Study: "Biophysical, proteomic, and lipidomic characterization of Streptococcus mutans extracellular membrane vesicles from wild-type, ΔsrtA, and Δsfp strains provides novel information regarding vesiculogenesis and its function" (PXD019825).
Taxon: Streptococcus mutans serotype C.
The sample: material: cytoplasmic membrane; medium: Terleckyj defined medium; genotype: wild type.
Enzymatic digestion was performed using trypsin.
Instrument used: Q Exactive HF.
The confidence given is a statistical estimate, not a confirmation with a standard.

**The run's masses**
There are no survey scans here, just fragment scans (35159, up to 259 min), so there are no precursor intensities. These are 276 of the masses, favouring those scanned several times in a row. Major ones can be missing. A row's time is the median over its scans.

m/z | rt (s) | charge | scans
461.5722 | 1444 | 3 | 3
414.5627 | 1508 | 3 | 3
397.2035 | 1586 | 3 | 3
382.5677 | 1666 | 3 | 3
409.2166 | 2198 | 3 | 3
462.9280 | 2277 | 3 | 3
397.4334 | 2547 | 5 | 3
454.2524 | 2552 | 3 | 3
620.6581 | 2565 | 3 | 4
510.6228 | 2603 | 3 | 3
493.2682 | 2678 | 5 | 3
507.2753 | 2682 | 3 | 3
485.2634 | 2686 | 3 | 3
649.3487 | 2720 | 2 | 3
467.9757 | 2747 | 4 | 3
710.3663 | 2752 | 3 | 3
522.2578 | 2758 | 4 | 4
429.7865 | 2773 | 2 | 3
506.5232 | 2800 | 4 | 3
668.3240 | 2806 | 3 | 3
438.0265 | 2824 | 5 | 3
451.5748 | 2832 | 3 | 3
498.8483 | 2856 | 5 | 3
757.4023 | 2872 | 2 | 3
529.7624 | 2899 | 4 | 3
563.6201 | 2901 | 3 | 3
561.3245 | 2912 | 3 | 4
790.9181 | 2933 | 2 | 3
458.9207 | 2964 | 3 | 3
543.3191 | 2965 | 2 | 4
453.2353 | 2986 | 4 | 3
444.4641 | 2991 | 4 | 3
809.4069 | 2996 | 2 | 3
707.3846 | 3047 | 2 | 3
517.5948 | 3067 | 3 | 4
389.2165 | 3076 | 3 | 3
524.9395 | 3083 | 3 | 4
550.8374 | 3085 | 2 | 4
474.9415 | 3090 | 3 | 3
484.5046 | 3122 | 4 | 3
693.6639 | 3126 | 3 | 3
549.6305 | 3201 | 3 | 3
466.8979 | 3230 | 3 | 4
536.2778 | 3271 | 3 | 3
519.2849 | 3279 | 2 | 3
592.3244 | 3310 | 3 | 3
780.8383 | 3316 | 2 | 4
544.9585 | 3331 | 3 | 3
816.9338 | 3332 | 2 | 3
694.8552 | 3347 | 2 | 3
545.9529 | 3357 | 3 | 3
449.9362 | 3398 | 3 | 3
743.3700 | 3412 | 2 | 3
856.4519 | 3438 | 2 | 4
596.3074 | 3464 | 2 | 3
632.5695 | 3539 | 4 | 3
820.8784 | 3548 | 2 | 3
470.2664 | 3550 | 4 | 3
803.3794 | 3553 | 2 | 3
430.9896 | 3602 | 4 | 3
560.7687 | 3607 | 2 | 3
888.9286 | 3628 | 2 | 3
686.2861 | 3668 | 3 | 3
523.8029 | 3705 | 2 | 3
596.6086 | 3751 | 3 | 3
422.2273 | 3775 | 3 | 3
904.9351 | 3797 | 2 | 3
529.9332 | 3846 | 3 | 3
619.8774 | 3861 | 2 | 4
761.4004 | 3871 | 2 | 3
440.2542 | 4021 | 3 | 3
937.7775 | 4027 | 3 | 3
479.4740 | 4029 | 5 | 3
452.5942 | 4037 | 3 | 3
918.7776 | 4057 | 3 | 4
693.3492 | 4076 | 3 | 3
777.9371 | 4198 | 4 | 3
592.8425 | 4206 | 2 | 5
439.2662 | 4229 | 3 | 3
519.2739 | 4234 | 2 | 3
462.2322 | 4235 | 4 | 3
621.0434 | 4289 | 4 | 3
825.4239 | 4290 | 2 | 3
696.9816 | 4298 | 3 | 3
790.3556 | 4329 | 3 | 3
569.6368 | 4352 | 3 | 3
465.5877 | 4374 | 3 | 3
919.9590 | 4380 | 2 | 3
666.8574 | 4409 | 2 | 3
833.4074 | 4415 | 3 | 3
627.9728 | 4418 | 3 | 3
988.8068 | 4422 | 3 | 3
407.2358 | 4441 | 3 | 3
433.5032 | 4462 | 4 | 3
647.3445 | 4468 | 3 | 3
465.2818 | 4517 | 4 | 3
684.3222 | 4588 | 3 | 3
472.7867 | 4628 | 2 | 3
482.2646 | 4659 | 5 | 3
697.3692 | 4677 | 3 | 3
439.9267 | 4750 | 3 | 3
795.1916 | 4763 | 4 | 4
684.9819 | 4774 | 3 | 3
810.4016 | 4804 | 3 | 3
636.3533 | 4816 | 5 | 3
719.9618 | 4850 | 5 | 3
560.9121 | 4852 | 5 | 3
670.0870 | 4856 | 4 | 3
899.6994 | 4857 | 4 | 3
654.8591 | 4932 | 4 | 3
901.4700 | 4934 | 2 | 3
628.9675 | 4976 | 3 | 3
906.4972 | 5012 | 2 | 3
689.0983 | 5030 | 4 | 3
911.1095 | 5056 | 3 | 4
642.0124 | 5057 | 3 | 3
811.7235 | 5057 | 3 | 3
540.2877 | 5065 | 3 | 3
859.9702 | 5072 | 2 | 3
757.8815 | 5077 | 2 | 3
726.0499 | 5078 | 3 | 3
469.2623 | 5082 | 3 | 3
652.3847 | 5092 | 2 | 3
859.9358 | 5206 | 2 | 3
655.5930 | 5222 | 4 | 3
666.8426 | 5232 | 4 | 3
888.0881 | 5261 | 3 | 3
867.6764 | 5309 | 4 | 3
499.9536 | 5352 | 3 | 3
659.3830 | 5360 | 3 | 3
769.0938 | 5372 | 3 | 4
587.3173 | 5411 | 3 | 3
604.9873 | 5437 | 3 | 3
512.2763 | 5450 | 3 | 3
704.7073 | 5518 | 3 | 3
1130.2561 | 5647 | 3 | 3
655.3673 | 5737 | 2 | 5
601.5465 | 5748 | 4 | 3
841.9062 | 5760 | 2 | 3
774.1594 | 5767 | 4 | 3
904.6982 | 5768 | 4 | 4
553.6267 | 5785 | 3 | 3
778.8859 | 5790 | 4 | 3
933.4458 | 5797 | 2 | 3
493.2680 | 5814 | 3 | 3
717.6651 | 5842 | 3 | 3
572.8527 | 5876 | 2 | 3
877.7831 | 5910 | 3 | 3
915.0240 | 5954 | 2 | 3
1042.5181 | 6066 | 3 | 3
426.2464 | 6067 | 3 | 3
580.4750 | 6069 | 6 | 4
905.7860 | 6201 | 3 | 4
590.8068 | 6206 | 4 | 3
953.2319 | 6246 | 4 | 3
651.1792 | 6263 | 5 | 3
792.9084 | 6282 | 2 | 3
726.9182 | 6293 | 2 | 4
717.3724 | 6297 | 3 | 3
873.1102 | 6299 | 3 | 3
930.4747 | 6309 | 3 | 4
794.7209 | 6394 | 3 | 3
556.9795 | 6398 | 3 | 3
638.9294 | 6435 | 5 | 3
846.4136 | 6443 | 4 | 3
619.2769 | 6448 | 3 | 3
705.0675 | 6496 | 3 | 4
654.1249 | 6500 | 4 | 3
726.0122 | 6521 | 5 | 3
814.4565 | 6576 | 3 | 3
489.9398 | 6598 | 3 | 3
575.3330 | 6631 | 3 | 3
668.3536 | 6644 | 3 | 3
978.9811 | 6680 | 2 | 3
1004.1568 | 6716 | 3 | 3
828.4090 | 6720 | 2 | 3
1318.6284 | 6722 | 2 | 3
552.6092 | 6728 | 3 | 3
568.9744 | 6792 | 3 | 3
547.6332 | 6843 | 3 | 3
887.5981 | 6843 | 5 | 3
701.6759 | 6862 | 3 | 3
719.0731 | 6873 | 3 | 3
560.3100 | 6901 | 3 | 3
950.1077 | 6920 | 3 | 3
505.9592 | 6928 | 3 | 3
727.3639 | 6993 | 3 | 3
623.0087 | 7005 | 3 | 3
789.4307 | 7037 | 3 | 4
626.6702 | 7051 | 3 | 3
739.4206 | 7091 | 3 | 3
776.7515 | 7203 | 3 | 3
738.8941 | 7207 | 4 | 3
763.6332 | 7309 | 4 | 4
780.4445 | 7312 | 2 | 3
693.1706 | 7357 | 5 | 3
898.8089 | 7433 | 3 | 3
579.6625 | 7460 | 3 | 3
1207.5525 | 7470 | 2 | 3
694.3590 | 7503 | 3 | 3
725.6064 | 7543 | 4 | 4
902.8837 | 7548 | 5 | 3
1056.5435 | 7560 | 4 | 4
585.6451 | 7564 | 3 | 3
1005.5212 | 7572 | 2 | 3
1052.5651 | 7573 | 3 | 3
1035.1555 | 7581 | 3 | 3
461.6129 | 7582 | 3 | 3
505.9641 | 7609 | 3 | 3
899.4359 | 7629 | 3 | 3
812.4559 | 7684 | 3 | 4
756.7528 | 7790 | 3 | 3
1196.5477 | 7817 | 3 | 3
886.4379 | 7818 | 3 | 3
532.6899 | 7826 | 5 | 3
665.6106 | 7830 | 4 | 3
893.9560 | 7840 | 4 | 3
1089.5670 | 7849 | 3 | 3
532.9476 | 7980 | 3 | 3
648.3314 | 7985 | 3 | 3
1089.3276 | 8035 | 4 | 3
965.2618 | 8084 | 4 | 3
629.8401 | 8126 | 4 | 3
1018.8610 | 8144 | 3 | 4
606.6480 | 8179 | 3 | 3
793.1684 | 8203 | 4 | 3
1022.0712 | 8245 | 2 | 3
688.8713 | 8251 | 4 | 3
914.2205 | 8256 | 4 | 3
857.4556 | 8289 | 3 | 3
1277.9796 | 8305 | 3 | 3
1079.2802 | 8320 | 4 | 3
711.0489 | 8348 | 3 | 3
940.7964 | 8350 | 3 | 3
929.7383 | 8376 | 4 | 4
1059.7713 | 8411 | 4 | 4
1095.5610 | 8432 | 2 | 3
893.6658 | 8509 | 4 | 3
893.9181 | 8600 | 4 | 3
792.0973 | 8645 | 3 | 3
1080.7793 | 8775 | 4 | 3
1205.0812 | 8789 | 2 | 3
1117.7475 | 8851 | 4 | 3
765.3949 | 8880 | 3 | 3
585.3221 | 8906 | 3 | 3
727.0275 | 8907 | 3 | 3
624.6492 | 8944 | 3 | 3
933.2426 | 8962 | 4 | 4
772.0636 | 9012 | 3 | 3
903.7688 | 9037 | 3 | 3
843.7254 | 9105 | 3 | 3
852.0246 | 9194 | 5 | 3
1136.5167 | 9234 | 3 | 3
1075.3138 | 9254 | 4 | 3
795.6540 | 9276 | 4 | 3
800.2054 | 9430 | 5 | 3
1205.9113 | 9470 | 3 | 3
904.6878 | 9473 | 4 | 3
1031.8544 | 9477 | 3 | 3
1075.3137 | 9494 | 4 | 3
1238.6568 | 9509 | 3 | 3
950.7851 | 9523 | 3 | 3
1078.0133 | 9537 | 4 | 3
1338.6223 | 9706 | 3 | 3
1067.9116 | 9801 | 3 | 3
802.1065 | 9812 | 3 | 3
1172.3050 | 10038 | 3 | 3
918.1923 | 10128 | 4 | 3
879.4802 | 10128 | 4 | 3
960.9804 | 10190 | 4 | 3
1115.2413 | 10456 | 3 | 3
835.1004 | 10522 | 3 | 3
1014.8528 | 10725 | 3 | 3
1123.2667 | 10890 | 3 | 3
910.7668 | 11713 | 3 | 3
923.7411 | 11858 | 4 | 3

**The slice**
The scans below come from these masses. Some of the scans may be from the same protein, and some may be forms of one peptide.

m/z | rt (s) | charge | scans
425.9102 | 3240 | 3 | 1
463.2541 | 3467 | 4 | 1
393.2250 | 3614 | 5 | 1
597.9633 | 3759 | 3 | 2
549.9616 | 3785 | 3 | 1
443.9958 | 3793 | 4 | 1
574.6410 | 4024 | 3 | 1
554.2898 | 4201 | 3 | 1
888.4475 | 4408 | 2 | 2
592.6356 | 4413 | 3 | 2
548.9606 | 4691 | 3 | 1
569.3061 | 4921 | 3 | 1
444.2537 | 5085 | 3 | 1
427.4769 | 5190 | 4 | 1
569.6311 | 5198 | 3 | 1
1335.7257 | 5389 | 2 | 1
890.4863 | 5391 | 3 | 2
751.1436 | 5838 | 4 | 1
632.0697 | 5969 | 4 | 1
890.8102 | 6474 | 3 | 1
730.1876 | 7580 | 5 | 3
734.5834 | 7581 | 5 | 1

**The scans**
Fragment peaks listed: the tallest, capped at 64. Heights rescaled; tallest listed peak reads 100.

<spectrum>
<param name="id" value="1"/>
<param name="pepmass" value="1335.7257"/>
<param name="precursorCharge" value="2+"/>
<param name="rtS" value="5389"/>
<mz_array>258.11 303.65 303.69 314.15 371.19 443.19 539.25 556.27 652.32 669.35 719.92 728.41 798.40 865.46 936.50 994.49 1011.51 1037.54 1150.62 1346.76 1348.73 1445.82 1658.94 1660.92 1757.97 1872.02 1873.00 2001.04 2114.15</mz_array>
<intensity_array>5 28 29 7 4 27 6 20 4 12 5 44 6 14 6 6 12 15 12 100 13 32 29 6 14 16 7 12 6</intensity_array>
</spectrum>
Matches: {"NAQEILENVNVVPVLTAHPTQVQR isolated at M+1": 0.99}
What each peak is: int. QE 258.11 | b3 314.15 | b4 443.19 | b5-NH3 539.25 | b5 556.27 | b6-NH3 652.32 | b6 669.35 | y6 728.41 | b7 798.40 | y7 865.46 | y8 936.50 | b9-NH3 994.49 | b9 1011.51 | y9 1037.54 | y10 1150.62 | y12 1346.76 | y13 1445.82 | y15 1658.94 | y16 1757.97 | y17 1872.02 | y19 2114.15

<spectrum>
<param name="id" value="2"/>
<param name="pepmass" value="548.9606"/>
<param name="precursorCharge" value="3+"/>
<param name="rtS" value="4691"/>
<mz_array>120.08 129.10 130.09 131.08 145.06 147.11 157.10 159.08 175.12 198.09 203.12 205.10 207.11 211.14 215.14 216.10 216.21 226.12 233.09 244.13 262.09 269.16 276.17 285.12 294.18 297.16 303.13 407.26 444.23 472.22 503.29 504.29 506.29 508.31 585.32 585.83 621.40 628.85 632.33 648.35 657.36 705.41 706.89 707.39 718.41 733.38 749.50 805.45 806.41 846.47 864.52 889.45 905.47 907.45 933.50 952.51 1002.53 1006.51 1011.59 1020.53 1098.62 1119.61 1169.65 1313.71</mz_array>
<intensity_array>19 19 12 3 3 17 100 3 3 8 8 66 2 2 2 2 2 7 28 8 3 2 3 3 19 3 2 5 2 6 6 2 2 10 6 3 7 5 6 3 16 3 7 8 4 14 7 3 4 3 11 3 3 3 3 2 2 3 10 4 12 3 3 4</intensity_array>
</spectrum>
Matches: {"TMVGSASFDKITLFK": 0.99}
What each peak is: immonium F 120.08 | y1-H2O 129.10 | y1-NH3 130.09 | int. SA-CO 131.08 | int. GS 145.06 | y1 147.11 | int. VG 157.10 | int. SA 159.08 | int. GSA-H2O 198.09 | a2 205.10 | int. IT 215.14 | int. GSA 216.10 | b2 233.09 | int. DK 244.13 | y2-H2O 276.17 | y2 294.18 | int. GSAS 303.13 | y3 407.26 | y8²⁺ 506.29 | y4 508.31 | y5 621.40 | y11²⁺ 628.85 | y12-H2O²⁺ 648.35 | y12²⁺ 657.36 | y13²⁺ 706.89 | y13²⁺ iso1 707.39 | y6 749.50 | y7 864.52 | y8 1011.59 | y9 1098.62 | y10 1169.65 | y12 1313.71

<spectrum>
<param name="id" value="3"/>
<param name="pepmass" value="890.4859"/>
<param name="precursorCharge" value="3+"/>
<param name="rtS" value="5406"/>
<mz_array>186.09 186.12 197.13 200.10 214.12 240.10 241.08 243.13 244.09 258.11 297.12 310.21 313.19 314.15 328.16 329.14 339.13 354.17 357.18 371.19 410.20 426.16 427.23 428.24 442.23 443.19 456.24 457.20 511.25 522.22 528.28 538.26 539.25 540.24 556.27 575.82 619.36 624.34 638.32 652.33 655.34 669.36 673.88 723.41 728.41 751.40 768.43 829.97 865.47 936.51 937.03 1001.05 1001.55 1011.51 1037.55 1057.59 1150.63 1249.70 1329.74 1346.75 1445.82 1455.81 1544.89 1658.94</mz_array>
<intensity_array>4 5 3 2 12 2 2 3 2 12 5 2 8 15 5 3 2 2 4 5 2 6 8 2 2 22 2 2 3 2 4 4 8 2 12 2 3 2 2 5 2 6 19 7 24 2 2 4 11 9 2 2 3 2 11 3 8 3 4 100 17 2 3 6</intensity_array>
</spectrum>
Matches: {"NAQEILENVNVVPVLTAHPTQVQR": 0.99}
What each peak is: b2 186.09 | int. NV-CO 186.12 | int. VP 197.13 | int. AQ 200.10 | int. NV 214.12 | int. QE-H2O 240.10 | int. EI 243.13 | int. EN 244.09 | int. QE 258.11 | b3-NH3 297.12 | int. PVL 310.21 | int. VNV 313.19 | b3 314.15 | int. NVN 328.16 | int. AQE 329.14 | int. QEI 371.19 | b4-NH3 426.16 | int. NVNV 427.23 | int. AQEI 442.23 | b4 443.19 | int. LENV 456.24 | a5 528.28 | b5-H2O 538.26 | b5-NH3 539.25 | b5 556.27 | y10²⁺ 575.82 | int. PVLTAH 619.36 | b6-NH3 652.33 | b6 669.36 | y12²⁺ 673.88 | y13²⁺ 723.41 | y6 728.41 | y15²⁺ 829.97 | y7 865.47 | y8 936.51 | y18²⁺ 1001.05 | y18²⁺ iso1 1001.55 | b9 1011.51 | y9 1037.55 | y19²⁺ 1057.59 | y10 1150.63 | y11 1249.70 | y12-NH3 1329.74 | y12 1346.75 | y13 1445.82 | y14 1544.89 | y15 1658.94

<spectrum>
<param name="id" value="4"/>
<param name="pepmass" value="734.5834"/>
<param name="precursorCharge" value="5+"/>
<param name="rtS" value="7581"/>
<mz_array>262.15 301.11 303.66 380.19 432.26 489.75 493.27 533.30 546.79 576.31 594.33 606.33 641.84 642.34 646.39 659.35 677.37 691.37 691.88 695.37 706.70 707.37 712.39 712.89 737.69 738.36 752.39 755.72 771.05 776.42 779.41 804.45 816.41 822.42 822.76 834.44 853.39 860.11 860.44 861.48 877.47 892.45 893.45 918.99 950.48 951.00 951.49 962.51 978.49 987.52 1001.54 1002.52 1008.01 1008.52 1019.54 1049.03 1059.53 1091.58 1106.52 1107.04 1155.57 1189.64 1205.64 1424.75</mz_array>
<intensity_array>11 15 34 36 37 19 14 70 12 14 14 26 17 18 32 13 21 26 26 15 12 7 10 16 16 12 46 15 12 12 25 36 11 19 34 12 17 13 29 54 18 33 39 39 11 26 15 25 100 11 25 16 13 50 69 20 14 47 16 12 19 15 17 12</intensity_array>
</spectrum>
Matches: no confident match

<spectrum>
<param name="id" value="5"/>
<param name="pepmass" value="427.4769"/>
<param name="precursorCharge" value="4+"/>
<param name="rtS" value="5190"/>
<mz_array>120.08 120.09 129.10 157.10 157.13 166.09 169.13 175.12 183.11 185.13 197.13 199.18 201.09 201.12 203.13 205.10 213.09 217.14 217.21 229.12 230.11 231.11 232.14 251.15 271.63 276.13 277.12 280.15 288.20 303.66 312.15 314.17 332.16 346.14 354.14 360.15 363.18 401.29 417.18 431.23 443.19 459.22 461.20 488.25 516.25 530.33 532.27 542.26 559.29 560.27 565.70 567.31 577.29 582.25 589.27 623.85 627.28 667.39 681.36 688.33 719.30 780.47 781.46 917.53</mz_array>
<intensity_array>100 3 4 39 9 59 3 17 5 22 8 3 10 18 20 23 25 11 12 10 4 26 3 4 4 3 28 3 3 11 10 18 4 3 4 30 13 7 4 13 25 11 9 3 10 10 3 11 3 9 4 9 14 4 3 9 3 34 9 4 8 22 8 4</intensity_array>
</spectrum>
Matches: {"TMLDLTN[+0.9840]HIHELLR": 0.95}
What each peak is: y1 175.12 | a2 205.10 | y2 288.20 | int. TN[+0.9840]H 354.14 | y3 401.29 | b4-H2O 443.19 | b4 461.20 | y4 530.33 | y9²⁺ 567.31 | y10²⁺ 623.85 | y5 667.39 | y11²⁺ 681.36 | y6 780.47 | y7 917.53

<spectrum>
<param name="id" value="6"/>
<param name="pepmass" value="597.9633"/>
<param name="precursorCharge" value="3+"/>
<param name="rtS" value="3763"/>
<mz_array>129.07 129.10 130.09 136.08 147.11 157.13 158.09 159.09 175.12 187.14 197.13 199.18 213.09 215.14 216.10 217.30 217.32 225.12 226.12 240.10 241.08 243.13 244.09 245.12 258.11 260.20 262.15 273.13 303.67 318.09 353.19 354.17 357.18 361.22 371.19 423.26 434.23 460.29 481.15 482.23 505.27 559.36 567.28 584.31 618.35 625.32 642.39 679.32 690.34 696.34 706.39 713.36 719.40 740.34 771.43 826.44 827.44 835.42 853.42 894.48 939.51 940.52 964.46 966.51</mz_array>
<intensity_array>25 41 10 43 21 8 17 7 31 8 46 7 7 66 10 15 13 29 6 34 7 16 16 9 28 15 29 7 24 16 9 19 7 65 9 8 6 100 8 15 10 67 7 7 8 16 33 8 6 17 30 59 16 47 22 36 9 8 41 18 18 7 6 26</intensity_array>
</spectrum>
Matches: {"EIEQLTNEEM[+15.9949]VVVSR": 0.99}
What each peak is: y1-NH3 158.09 | y1 175.12 | a2 215.14 | b2-H2O 225.12 | b2 243.13 | y2-NH3 245.12 | y2 262.15 | b3-H2O 354.17 | y3 361.22 | int. IEQ 371.19 | y4 460.29 | b4-H2O 482.23 | y5 559.36 | y6-CH4SO 642.39 | y6 706.39 | y7-CH4SO 771.43 | y8 964.46

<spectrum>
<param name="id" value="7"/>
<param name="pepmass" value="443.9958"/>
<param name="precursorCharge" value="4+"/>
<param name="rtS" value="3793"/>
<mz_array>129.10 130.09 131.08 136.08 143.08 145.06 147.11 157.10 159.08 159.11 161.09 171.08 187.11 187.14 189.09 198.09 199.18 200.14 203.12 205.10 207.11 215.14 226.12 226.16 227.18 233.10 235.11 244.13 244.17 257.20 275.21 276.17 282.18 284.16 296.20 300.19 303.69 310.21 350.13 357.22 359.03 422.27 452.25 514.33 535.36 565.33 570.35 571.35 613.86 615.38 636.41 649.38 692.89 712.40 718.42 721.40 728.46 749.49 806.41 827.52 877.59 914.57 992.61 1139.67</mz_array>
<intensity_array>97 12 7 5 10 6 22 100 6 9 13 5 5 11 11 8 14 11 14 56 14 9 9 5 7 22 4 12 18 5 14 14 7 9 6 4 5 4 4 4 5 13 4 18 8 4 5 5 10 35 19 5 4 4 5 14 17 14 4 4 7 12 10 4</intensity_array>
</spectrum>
Against scan 2, the neutral mass is about 128.09 Da heavier. Shared peaks include scan 2's b2 and y1. Moved by the same mass: scan 2's y2 to 422.27 (y3 here), y3 to 535.36 (y4 here), y4 to 636.41 (y5 here), y5 to 749.49 (y6 here), y6 to 877.59 (y7 here).
Matches: {"TMVGSASFDKITLFKK": 0.99}
What each peak is: y1-H2O 129.10 | y1-NH3 130.09 | y1 147.11 | a2 205.10 | int. VGS-H2O 226.12 | b2 233.10 | int. VGS 244.13 | y2-H2O 257.20 | y2 275.21 | int. SFD 350.13 | int. DKI 357.22 | y3 422.27 | y4 535.36 | y9²⁺ 570.35 | y10²⁺ 613.86 | y5 636.41 | y11²⁺ 649.38 | y12²⁺ 692.89 | y13-H2O²⁺ 712.40 | y13²⁺ 721.40 | y6 749.49 | y7 877.59 | y8 992.61 | y9 1139.67
Probably mixed in: STLLSVITAAKPK, charge 3, m/z 443.61; its peaks: b2 189.09 | y2 244.17 | y5 514.33 | y6 615.38 | y7 728.46 | y9 914.57

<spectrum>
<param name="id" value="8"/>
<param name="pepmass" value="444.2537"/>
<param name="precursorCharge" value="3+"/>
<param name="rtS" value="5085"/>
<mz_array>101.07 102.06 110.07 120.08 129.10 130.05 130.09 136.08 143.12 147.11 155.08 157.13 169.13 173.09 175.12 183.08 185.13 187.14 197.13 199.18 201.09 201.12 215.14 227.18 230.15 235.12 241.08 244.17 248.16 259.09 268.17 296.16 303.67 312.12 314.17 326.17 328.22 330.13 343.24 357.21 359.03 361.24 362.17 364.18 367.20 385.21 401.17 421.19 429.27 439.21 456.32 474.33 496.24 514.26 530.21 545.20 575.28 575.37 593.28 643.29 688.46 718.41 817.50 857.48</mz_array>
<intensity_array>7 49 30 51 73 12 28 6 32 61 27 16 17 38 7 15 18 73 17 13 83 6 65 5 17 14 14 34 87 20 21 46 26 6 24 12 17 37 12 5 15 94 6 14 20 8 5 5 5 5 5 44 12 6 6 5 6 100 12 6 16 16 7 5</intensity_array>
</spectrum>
Matches: {"EAIAEEITILTK": 0.99}
What each peak is: a1 102.06 | y1-H2O 129.10 | y1-NH3 130.09 | y1 147.11 | int. AI-CO 157.13 | a2 173.09 | b2-H2O 183.08 | int. AI 185.13 | int. IT-CO 187.14 | int. IT-H2O 197.13 | int. IL-CO 199.18 | b2 201.09 | int. IT 215.14 | int. IL 227.18 | y2-H2O 230.15 | int. EE-H2O 241.08 | y2 248.16 | int. EE 259.09 | b3-H2O 296.16 | int. AEE-H2O 312.12 | b3 314.17 | int. ITI 328.22 | int. AEE 330.13 | y3-H2O 343.24 | a4 357.21 | y3 361.24 | b4-H2O 367.20 | b4 385.21 | y4-H2O 456.32 | y4 474.33 | b5-H2O 496.24 | y5 575.37 | b6 643.29 | y6 688.46 | y7 817.50

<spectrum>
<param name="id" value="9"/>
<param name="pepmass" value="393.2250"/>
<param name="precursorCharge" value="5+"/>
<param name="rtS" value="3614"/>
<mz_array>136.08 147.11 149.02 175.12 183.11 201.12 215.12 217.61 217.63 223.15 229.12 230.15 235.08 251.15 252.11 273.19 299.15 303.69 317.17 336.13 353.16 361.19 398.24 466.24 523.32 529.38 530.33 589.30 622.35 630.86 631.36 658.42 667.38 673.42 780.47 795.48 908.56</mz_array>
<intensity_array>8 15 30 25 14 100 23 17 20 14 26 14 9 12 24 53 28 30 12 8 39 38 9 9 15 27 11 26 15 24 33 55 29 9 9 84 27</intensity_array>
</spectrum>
Matches: {"KTMLDLTNHIHELLRK": 0.99}
What each peak is: y1 147.11 | b2 230.15 | int. TNH 353.16 | b3 361.19 | y6²⁺ 398.24 | int. LTNH 466.24 | y8²⁺ 523.32 | y4 529.38 | b5 589.30 | y10-NH3²⁺ 622.35 | y10²⁺ 630.86 | y10²⁺ iso1 631.36 | y5 658.42 | y6 795.48 | y7 908.56

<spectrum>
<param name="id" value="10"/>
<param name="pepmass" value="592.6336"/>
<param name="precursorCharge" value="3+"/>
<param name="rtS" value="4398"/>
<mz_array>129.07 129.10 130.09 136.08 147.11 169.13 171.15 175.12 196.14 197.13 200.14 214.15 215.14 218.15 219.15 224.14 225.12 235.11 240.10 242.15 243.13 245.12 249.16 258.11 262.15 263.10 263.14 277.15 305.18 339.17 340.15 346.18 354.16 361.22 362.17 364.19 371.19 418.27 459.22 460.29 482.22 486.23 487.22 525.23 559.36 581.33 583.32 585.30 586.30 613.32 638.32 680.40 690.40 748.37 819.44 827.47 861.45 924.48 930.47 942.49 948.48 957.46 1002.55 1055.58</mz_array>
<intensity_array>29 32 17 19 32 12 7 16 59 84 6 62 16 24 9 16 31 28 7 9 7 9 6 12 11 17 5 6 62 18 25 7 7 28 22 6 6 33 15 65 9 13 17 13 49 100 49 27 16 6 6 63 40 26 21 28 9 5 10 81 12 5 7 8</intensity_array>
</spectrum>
Relative to scan 6, the neutral mass is about 15.99 Da lighter. Recurring here: scan 6's b2, y1, y2, y3, y4 and y5. Moved by the same mass: that scan's y6 to 690.40, y8 to 948.48.
Matches: {"EIEQLTNEEMVVVSR": 0.99}
What each peak is: y1 175.12 | a2 215.14 | b2-H2O 225.12 | b2 243.13 | y2-NH3 245.12 | y2 262.15 | b3-H2O 354.16 | y3 361.22 | int. IEQ 371.19 | y4 460.29 | b4-H2O 482.22 | y5 559.36 | b5 613.32 | y6 690.40 | y7 819.44 | y8-H2O 930.47 | y8 948.48 | b8 957.46

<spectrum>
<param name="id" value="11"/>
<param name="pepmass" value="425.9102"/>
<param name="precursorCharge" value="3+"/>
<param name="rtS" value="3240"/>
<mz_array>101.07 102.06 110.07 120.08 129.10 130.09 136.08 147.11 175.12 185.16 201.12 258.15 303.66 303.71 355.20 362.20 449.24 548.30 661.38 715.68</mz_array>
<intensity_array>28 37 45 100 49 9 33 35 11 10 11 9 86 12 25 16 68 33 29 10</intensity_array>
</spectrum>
Matches: {"LSATIELVSSQK": 0.99}
What each peak is: immonium Q 101.07 | immonium E 102.06 | y1-H2O 129.10 | y1-NH3 130.09 | y1 147.11 | b2 201.12 | y2-NH3 258.15 | b4-H2O 355.20 | y3 362.20 | y4 449.24 | y5 548.30 | y6 661.38

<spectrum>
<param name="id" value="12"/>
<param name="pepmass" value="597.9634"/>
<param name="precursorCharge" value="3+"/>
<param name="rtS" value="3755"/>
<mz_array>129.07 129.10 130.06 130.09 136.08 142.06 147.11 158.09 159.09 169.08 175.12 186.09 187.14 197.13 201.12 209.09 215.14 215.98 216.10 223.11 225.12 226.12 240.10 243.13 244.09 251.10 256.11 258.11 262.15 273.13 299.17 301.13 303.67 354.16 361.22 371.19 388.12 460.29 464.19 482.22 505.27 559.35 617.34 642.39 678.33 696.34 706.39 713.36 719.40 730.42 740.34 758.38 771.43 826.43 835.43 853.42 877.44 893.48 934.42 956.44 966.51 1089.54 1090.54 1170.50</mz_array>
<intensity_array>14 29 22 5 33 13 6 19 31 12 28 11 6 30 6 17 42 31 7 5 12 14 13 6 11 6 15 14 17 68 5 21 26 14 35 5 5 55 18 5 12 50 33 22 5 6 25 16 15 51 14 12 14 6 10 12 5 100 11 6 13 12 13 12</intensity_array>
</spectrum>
Same precursor as scan 6 and at about the same time. The peaks in common include scan 6's b2, y1, y2, y3, y4, y5 and y6.
Matches: {"EIEQLTNEEM[+15.9949]VVVSR": 0.99}
What each peak is: y1-NH3 158.09 | y1 175.12 | a2 215.14 | b2-H2O 225.12 | b2 243.13 | y2 262.15 | b3-H2O 354.16 | y3 361.22 | int. IEQ 371.19 | y4 460.29 | b4-H2O 482.22 | y5 559.35 | y6-CH4SO 642.39 | y6 706.39 | y7-CH4SO 771.43 | y7 835.43

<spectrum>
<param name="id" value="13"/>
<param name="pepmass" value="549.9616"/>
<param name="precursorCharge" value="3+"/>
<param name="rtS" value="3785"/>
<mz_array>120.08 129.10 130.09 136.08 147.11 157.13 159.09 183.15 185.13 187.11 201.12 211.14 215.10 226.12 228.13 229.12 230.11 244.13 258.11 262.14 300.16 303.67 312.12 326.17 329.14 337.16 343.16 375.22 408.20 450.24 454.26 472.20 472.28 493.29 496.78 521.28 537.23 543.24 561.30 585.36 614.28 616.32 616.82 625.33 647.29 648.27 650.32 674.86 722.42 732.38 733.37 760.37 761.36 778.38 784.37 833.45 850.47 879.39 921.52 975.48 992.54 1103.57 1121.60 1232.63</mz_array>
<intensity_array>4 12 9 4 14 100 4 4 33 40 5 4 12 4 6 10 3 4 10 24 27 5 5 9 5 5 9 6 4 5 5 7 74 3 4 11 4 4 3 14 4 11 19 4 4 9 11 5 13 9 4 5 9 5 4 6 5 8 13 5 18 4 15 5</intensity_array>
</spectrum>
Matches: {"ALDVQEAAQHLPLDK": 0.99}
What each peak is: y1-H2O 129.10 | y1-NH3 130.09 | y1 147.11 | a2 157.13 | int. LP-CO 183.15 | b2 185.13 | int. DV-CO 187.11 | int. LD-CO 201.12 | int. LP 211.14 | int. DV 215.10 | int. VQ 228.13 | int. LD 229.12 | int. QE-CO 230.11 | y2-H2O 244.13 | int. QE 258.11 | y2 262.14 | b3 300.16 | int. PLD 326.17 | int. QEA 329.14 | int. AQH 337.16 | int. DVQ 343.16 | y3 375.22 | int. AAQH 408.20 | y12³⁺ 450.24 | y4-H2O 454.26 | int. DVQE 472.20 | y4 472.28 | y9²⁺ 496.78 | y10²⁺ 561.30 | y5 585.36 | y11-H2O²⁺ 616.32 | y11-NH3²⁺ 616.82 | y11²⁺ 625.33 | y12²⁺ 674.86 | y6 722.42 | y13²⁺ 732.38 | y7-NH3 833.45 | y7 850.47 | y8 921.52 | y10 1121.60 | y11-NH3 1232.63

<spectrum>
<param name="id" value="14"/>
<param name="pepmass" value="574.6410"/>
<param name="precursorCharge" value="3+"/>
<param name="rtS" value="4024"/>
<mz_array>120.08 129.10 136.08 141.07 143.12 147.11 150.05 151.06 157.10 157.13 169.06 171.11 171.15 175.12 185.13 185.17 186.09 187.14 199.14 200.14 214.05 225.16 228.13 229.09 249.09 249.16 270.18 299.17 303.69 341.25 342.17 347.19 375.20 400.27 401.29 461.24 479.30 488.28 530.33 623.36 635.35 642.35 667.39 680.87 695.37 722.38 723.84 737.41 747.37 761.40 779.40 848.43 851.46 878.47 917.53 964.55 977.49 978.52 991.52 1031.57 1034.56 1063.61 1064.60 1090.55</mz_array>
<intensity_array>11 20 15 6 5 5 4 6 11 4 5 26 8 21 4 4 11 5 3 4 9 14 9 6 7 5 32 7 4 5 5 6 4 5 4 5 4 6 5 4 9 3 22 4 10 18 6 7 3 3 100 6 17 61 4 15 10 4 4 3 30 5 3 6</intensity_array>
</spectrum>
Compared with scan 5, the neutral mass is about 15.02 Da heavier. The peaks in common include that scan's y1, y3, y4, y5 and y7.
Matches: {"TM[+15.9949]LDLTNHIHELLR": 0.90}
What each peak is: y1 175.12 | b2 249.09 | y3 401.29 | y4 530.33 | y10²⁺ 623.36 | y5 667.39 | y11²⁺ 680.87 | y12²⁺ 737.41 | y7 917.53 | b9-CH4SO 991.52 | y8 1031.57
Probably mixed in: ANLNNMVIGVSEGFKK, charge 3, m/z 574.31; its peaks: y1 147.11 | b2 186.09 | b3 299.17 | y4 479.30 | y6 695.37 | y8 851.46 | y9 964.55 | y10 1063.61

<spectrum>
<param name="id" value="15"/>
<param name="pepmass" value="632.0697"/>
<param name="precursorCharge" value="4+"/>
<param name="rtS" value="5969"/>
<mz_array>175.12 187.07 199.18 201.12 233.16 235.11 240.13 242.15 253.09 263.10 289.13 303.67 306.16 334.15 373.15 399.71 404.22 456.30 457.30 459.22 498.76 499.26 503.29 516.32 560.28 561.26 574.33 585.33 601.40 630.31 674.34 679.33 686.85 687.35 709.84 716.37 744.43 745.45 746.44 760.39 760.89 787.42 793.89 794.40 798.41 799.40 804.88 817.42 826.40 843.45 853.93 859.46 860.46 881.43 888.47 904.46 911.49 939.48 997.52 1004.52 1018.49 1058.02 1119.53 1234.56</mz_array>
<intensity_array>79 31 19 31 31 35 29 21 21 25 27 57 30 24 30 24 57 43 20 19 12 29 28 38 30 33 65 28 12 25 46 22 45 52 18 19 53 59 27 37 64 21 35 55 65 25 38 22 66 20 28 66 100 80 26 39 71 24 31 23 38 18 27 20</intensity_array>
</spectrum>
Matches: none found

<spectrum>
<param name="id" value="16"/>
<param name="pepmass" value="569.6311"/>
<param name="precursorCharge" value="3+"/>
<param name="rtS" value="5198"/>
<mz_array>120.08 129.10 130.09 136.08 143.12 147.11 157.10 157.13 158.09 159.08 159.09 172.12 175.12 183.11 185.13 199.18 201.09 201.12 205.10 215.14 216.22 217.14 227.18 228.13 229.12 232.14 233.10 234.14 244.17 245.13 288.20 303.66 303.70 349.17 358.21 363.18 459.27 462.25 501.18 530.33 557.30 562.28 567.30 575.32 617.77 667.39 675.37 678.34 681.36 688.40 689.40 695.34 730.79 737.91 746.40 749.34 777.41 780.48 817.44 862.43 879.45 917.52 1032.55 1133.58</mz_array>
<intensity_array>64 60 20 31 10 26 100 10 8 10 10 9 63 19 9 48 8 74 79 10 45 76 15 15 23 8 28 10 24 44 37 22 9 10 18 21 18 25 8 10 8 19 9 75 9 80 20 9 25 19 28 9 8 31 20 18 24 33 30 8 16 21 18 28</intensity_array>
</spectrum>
The same neutral mass as scan 5, in a different charge state and at about the same time. Shared peaks include scan 5's y1, y2, y4, y5, y6, y7, y9²⁺ and y11²⁺.
Matches: {"TMLDLTN[+0.9840]HIHELLR": 0.99}
What each peak is: y1-NH3 158.09 | y1 175.12 | a2 205.10 | b2 233.10 | y2 288.20 | y7²⁺ 459.27 | y4 530.33 | y9²⁺ 567.30 | y5 667.39 | y11²⁺ 681.36 | y12²⁺ 737.91 | y6 780.48 | y7 917.52 | y8 1032.55

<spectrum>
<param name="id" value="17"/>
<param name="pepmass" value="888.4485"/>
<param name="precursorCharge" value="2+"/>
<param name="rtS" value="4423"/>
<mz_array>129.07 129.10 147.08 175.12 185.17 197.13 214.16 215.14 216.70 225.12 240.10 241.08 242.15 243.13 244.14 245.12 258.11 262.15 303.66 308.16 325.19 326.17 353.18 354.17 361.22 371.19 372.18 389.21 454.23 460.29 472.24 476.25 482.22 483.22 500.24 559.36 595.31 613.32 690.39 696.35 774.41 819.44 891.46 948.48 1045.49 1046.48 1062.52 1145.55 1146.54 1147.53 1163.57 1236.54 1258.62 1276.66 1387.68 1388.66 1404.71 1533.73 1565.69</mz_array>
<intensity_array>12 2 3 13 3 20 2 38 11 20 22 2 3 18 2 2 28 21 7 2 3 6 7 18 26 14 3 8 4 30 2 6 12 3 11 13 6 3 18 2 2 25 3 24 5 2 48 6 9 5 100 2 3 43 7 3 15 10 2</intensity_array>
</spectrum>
Same neutral mass as scan 10, in a different charge state and at about the same time. Shared peaks include scan 10's y1, y2, y3, y4, y5, y6, y7 and y8.
Matches: {"EIEQLTNEEMVVVSR": 0.99}
What each peak is: y1 175.12 | int. QL-CO 214.16 | a2 215.14 | b2-H2O 225.12 | int. EQ-H2O 240.10 | int. QL 242.15 | b2 243.13 | y2-H2O 244.14 | y2-NH3 245.12 | int. EQ 258.11 | y2 262.15 | int. IEQ-H2O 353.18 | b3-H2O 354.17 | y3 361.22 | int. IEQ 371.19 | b3 372.18 | y4 460.29 | a4 472.24 | b4-H2O 482.22 | b4 500.24 | y5 559.36 | b5-H2O 595.31 | b5 613.32 | y6 690.39 | b6-H2O 696.35 | y7 819.44 | y8 948.48 | y9-NH3 1045.49 | y9 1062.52 | y10-H2O 1145.55 | y10-NH3 1146.54 | y10 1163.57 | y11 1276.66 | y12-NH3 1387.68 | y12 1404.71

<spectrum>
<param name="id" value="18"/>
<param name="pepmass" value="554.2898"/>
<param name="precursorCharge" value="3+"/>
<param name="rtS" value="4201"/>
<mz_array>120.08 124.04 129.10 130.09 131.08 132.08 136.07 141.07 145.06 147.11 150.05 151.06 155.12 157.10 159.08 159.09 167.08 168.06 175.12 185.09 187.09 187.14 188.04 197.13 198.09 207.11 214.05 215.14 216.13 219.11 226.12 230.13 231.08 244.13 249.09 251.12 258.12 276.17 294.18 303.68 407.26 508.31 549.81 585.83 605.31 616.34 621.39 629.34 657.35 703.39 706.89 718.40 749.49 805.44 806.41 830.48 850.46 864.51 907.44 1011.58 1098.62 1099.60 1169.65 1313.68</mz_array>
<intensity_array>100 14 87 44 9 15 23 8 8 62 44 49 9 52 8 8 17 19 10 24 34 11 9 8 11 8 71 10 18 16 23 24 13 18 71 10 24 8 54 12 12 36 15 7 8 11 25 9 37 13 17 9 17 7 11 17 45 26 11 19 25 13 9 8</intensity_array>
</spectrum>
Relative to scan 2, this peptide measures about 15.99 Da heavier. Recurring here: that scan's y5, y6, y7, y8, y9, y10, y12²⁺ and y13²⁺. Shifted by that mass: that scan's b2 to 249.09.
Matches: {"TM[+15.9949]VGSASFDKITLFK": 0.99}
What each peak is: immonium F 120.08 | y1-H2O 129.10 | y1-NH3 130.09 | y1 147.11 | b2-CH4SO 185.09 | int. VGS-H2O 226.12 | b2-H2O 231.08 | int. VGS 244.13 | b2 249.09 | y2-H2O 276.17 | y2 294.18 | y3 407.26 | y4 508.31 | y9²⁺ 549.81 | y5 621.39 | y12²⁺ 657.35 | y13²⁺ 706.89 | y6 749.49 | y7 864.51 | y8 1011.58 | y9 1098.62 | y10 1169.65

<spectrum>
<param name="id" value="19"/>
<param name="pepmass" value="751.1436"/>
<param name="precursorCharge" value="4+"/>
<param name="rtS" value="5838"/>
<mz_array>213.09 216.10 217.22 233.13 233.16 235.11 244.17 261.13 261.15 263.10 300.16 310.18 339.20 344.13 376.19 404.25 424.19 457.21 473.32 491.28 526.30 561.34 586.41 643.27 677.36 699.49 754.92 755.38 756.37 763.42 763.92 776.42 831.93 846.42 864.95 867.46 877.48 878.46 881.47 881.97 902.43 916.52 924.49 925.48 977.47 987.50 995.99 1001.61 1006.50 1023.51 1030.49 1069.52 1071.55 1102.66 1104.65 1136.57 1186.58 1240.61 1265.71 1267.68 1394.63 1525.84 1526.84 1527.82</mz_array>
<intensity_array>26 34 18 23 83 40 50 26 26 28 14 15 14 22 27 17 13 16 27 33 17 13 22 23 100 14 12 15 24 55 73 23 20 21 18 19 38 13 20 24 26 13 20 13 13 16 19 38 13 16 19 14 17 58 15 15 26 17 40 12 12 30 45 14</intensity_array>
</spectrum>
Matches: {"GAIDKAHEIAKEVGGWVPLQFDNPANPK": 0.90}
What each peak is: y2 244.17 | y5 526.30 | y7 755.38 | b16²⁺ 831.93 | b17²⁺ 881.47 | b17²⁺ iso1 881.97 | y8 902.43 | y17-H2O²⁺ 925.48 | y9 1030.49 | y11 1240.61

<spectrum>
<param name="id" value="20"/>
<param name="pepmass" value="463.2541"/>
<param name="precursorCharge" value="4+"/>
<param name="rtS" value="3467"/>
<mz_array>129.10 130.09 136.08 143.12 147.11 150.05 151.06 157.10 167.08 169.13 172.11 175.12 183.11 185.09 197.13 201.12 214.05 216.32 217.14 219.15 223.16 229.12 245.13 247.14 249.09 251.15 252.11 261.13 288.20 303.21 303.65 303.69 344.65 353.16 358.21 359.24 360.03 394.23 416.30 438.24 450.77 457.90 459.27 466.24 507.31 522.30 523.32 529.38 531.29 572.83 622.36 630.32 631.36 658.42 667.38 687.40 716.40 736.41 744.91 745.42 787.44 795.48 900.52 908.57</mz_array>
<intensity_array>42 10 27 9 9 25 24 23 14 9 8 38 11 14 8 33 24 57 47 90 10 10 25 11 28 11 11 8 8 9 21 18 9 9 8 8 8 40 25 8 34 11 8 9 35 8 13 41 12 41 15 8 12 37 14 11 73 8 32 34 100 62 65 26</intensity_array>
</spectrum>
Compared with scan 14, this peptide measures about 128.09 Da heavier. Shared peaks include scan 14's b2. Moved by the same mass, divided by the ion's charge: scan 14's y1 to 303.21 (y2 here), y3 to 529.38 (y4 here), y4 to 658.42 (y5 here), y5 to 795.48 (y6 here), y10²⁺ to 687.40 (y11²⁺ here).
Matches: {"TM[+15.9949]LDLTNHIHELLRK": 0.99}
What each peak is: y1-H2O 129.10 | y1-NH3 130.09 | y1 147.11 | b2-CH4SO 185.09 | b2 249.09 | y2 303.21 | y3 416.30 | int. LTNH 466.24 | y8²⁺ 523.32 | y4 529.38 | y10-NH3²⁺ 622.36 | y5 658.42 | y11²⁺ 687.40 | y12-NH3²⁺ 736.41 | y12²⁺ 744.91 | y12²⁺ iso1 745.42 | y6 795.48 | y7 908.57

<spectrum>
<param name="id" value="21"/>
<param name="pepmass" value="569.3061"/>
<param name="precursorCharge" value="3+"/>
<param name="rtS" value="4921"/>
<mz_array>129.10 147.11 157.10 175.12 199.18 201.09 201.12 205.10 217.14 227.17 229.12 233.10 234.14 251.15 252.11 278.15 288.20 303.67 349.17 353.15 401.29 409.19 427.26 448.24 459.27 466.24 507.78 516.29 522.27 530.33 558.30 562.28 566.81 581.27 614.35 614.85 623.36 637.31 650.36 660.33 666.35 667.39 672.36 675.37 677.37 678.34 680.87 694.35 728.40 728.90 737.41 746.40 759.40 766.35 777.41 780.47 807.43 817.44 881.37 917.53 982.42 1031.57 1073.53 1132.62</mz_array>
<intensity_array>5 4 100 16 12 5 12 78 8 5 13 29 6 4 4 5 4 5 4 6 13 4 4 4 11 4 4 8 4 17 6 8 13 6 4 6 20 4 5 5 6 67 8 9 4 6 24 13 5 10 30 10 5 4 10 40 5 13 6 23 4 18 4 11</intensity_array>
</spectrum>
Compared with scan 16, the neutral mass is about 0.97 Da lighter. Recurring here: scan 16's b2, y1, y2, y4, y5, y6, y7 and y7²⁺. Shifted by that mass, divided by the ion's charge: scan 16's y8 to 1031.57, y9²⁺ to 566.81, y11²⁺ to 680.87, y12²⁺ to 737.41.
Matches: {"TMLDLTNHIHELLR": 0.99}
What each peak is: y1 175.12 | int. LL-CO 199.18 | int. LD-CO 201.12 | a2 205.10 | int. LL 227.17 | int. LD 229.12 | b2 233.10 | int. HI 251.15 | int. NH 252.11 | y2 288.20 | int. TNH 353.15 | y3 401.29 | y7²⁺ 459.27 | int. LTNH 466.24 | y8-NH3²⁺ 507.78 | y8²⁺ 516.29 | y4 530.33 | y9-NH3²⁺ 558.30 | y9²⁺ 566.81 | y10-H2O²⁺ 614.35 | y10-NH3²⁺ 614.85 | y10²⁺ 623.36 | y5-NH3 650.36 | y5 667.39 | y11-NH3²⁺ 672.36 | y11²⁺ 680.87 | y12-H2O²⁺ 728.40 | y12-NH3²⁺ 728.90 | y12²⁺ 737.41 | y6 780.47 | y7 917.53 | y8 1031.57 | y9 1132.62
Probably mixed in: TKEFATVLAALNVDSK, charge 3, m/z 569.65; its peaks: y1 147.11 | y2 234.14 | y3 349.17 | y4 448.24 | y5 562.28 | y6 675.37 | b6 678.34 | y7 746.40 | b7 777.41 | y8 817.44

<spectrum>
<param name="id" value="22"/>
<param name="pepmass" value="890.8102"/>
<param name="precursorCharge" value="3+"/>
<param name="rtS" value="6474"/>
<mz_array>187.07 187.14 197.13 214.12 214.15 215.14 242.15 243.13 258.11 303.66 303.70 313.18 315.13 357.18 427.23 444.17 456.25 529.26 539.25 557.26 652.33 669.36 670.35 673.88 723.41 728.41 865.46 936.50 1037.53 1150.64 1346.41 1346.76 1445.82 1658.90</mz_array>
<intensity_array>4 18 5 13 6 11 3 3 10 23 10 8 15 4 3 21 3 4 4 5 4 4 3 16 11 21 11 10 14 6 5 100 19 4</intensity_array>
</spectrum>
Compared with scan 3, this peptide measures about 0.97 Da heavier. Shared peaks include scan 3's y8, y9, y10, y12, y12²⁺, y13, y13²⁺ and y15. Shifted by that mass: scan 3's b4 to 444.17, b5 to 557.26.
Matches: {"N[+0.9840]AQEILENVNVVPVLTAHPTQVQR": 0.98}
What each peak is: b2 187.07 | int. LT-CO 187.14 | int. VP 197.13 | int. NV 214.12 | int. LT 215.14 | int. EI 243.13 | int. QE 258.11 | b3 315.13 | int. LEN 357.18 | int. NVNV 427.23 | b4 444.17 | int. LENV 456.25 | a5 529.26 | b5-H2O 539.25 | b5 557.26 | b6-H2O 652.33 | b6 670.35 | y12²⁺ 673.88 | y13²⁺ 723.41 | y6 728.41 | y7 865.46 | y8 936.50 | y9 1037.53 | y10 1150.64 | y12 1346.76 | y13 1445.82 | y15 1658.90

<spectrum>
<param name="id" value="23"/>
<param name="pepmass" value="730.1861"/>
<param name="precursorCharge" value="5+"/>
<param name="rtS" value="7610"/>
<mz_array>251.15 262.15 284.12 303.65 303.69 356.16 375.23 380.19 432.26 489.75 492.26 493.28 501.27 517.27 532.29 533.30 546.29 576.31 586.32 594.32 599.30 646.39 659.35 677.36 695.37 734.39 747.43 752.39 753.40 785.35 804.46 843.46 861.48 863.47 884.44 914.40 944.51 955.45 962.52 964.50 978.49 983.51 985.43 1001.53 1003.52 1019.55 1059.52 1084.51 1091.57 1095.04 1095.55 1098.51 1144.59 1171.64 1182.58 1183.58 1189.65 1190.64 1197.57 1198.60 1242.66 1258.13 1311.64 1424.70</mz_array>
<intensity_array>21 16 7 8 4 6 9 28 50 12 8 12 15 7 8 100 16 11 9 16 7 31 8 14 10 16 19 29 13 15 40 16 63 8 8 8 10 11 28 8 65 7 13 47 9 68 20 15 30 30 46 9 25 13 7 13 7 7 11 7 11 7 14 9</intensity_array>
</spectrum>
Matches: {"IHELTTGPEILEAFGSHGLDAVVAGIGTGGTITGISR": 0.99}
What each peak is: b2 251.15 | y2 262.15 | int. GPE 284.12 | y3 375.23 | b3 380.19 | y4 432.26 | b9²⁺ 489.75 | b4 493.28 | y11-H2O²⁺ 501.27 | y5 533.30 | b10²⁺ 546.29 | b5-H2O 576.31 | y13-H2O²⁺ 586.32 | b5 594.32 | y6 646.39 | b6-H2O 677.36 | b6 695.37 | b7-H2O 734.39 | y7 747.43 | b7 752.39 | y8 804.46 | y9-H2O 843.46 | y9 861.48 | y10-H2O 944.51 | y10 962.52 | b9 978.49 | y11-H2O 1001.53 | y11 1019.55 | b20²⁺ 1059.52 | b10 1091.57 | b21²⁺ 1095.04 | b21²⁺ iso1 1095.55 | b22²⁺ 1144.59 | y13-H2O 1171.64 | y13 1189.65 | y13 iso1 1190.64 | b25²⁺ 1258.13

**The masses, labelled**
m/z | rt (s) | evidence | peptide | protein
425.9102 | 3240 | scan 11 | LSATIELVSSQK | ppc
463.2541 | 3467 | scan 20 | TM[+15.9949]LDLTNHIHELLRK | ppc
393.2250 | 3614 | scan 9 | KTMLDLTNHIHELLRK | ppc
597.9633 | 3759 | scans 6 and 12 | EIEQLTNEEM[+15.9949]VVVSR | ppc
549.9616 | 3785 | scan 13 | ALDVQEAAQHLPLDK | Deoxyribonuclease (Q8DVW9)
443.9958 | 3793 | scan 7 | TMVGSASFDKITLFKK | ppc
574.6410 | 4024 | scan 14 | TM[+15.9949]LDLTNHIHELLR | ppc
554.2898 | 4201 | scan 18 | TM[+15.9949]VGSASFDKITLFK | ppc
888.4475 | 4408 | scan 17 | EIEQLTNEEMVVVSR | ppc
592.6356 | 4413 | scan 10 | EIEQLTNEEMVVVSR | ppc
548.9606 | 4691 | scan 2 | TMVGSASFDKITLFK | ppc
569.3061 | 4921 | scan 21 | TMLDLTNHIHELLR | ppc
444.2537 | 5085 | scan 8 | EAIAEEITILTK | ppc
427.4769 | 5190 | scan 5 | TMLDLTN[+0.9840]HIHELLR | ppc
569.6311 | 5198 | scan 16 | TMLDLTN[+0.9840]HIHELLR | ppc
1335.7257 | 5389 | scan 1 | NAQEILENVNVVPVLTAHPTQVQR isolated at M+1 | ppc
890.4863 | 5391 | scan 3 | NAQEILENVNVVPVLTAHPTQVQR | ppc
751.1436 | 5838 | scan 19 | GAIDKAHEIAKEVGGWVPLQFDNPANPK | cysK
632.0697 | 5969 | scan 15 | unassigned | -
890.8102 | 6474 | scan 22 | N[+0.9840]AQEILENVNVVPVLTAHPTQVQR | ppc
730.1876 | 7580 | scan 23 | IHELTTGPEILEAFGSHGLDAVVAGIGTGGTITGISR | cysK
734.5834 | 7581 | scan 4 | unassigned | -

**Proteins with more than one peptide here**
- Scans 1, 2, 3, 5, 6, 7, 8, 9, 10, 11, 12, 14, 16, 17, 18, 20, 21 and 22: 9 peptides of Phosphoenolpyruvate carboxylase (ppc, Q8DV10). These scans cover residues 13-24, 32-47, 60-74 and 109-160 of its 907 residues.
- Scans 19 and 23: 2 peptides of Cysteine synthase (cysK, A0AAX1JZP6). These scans cover residues 125-189 of its 308 residues.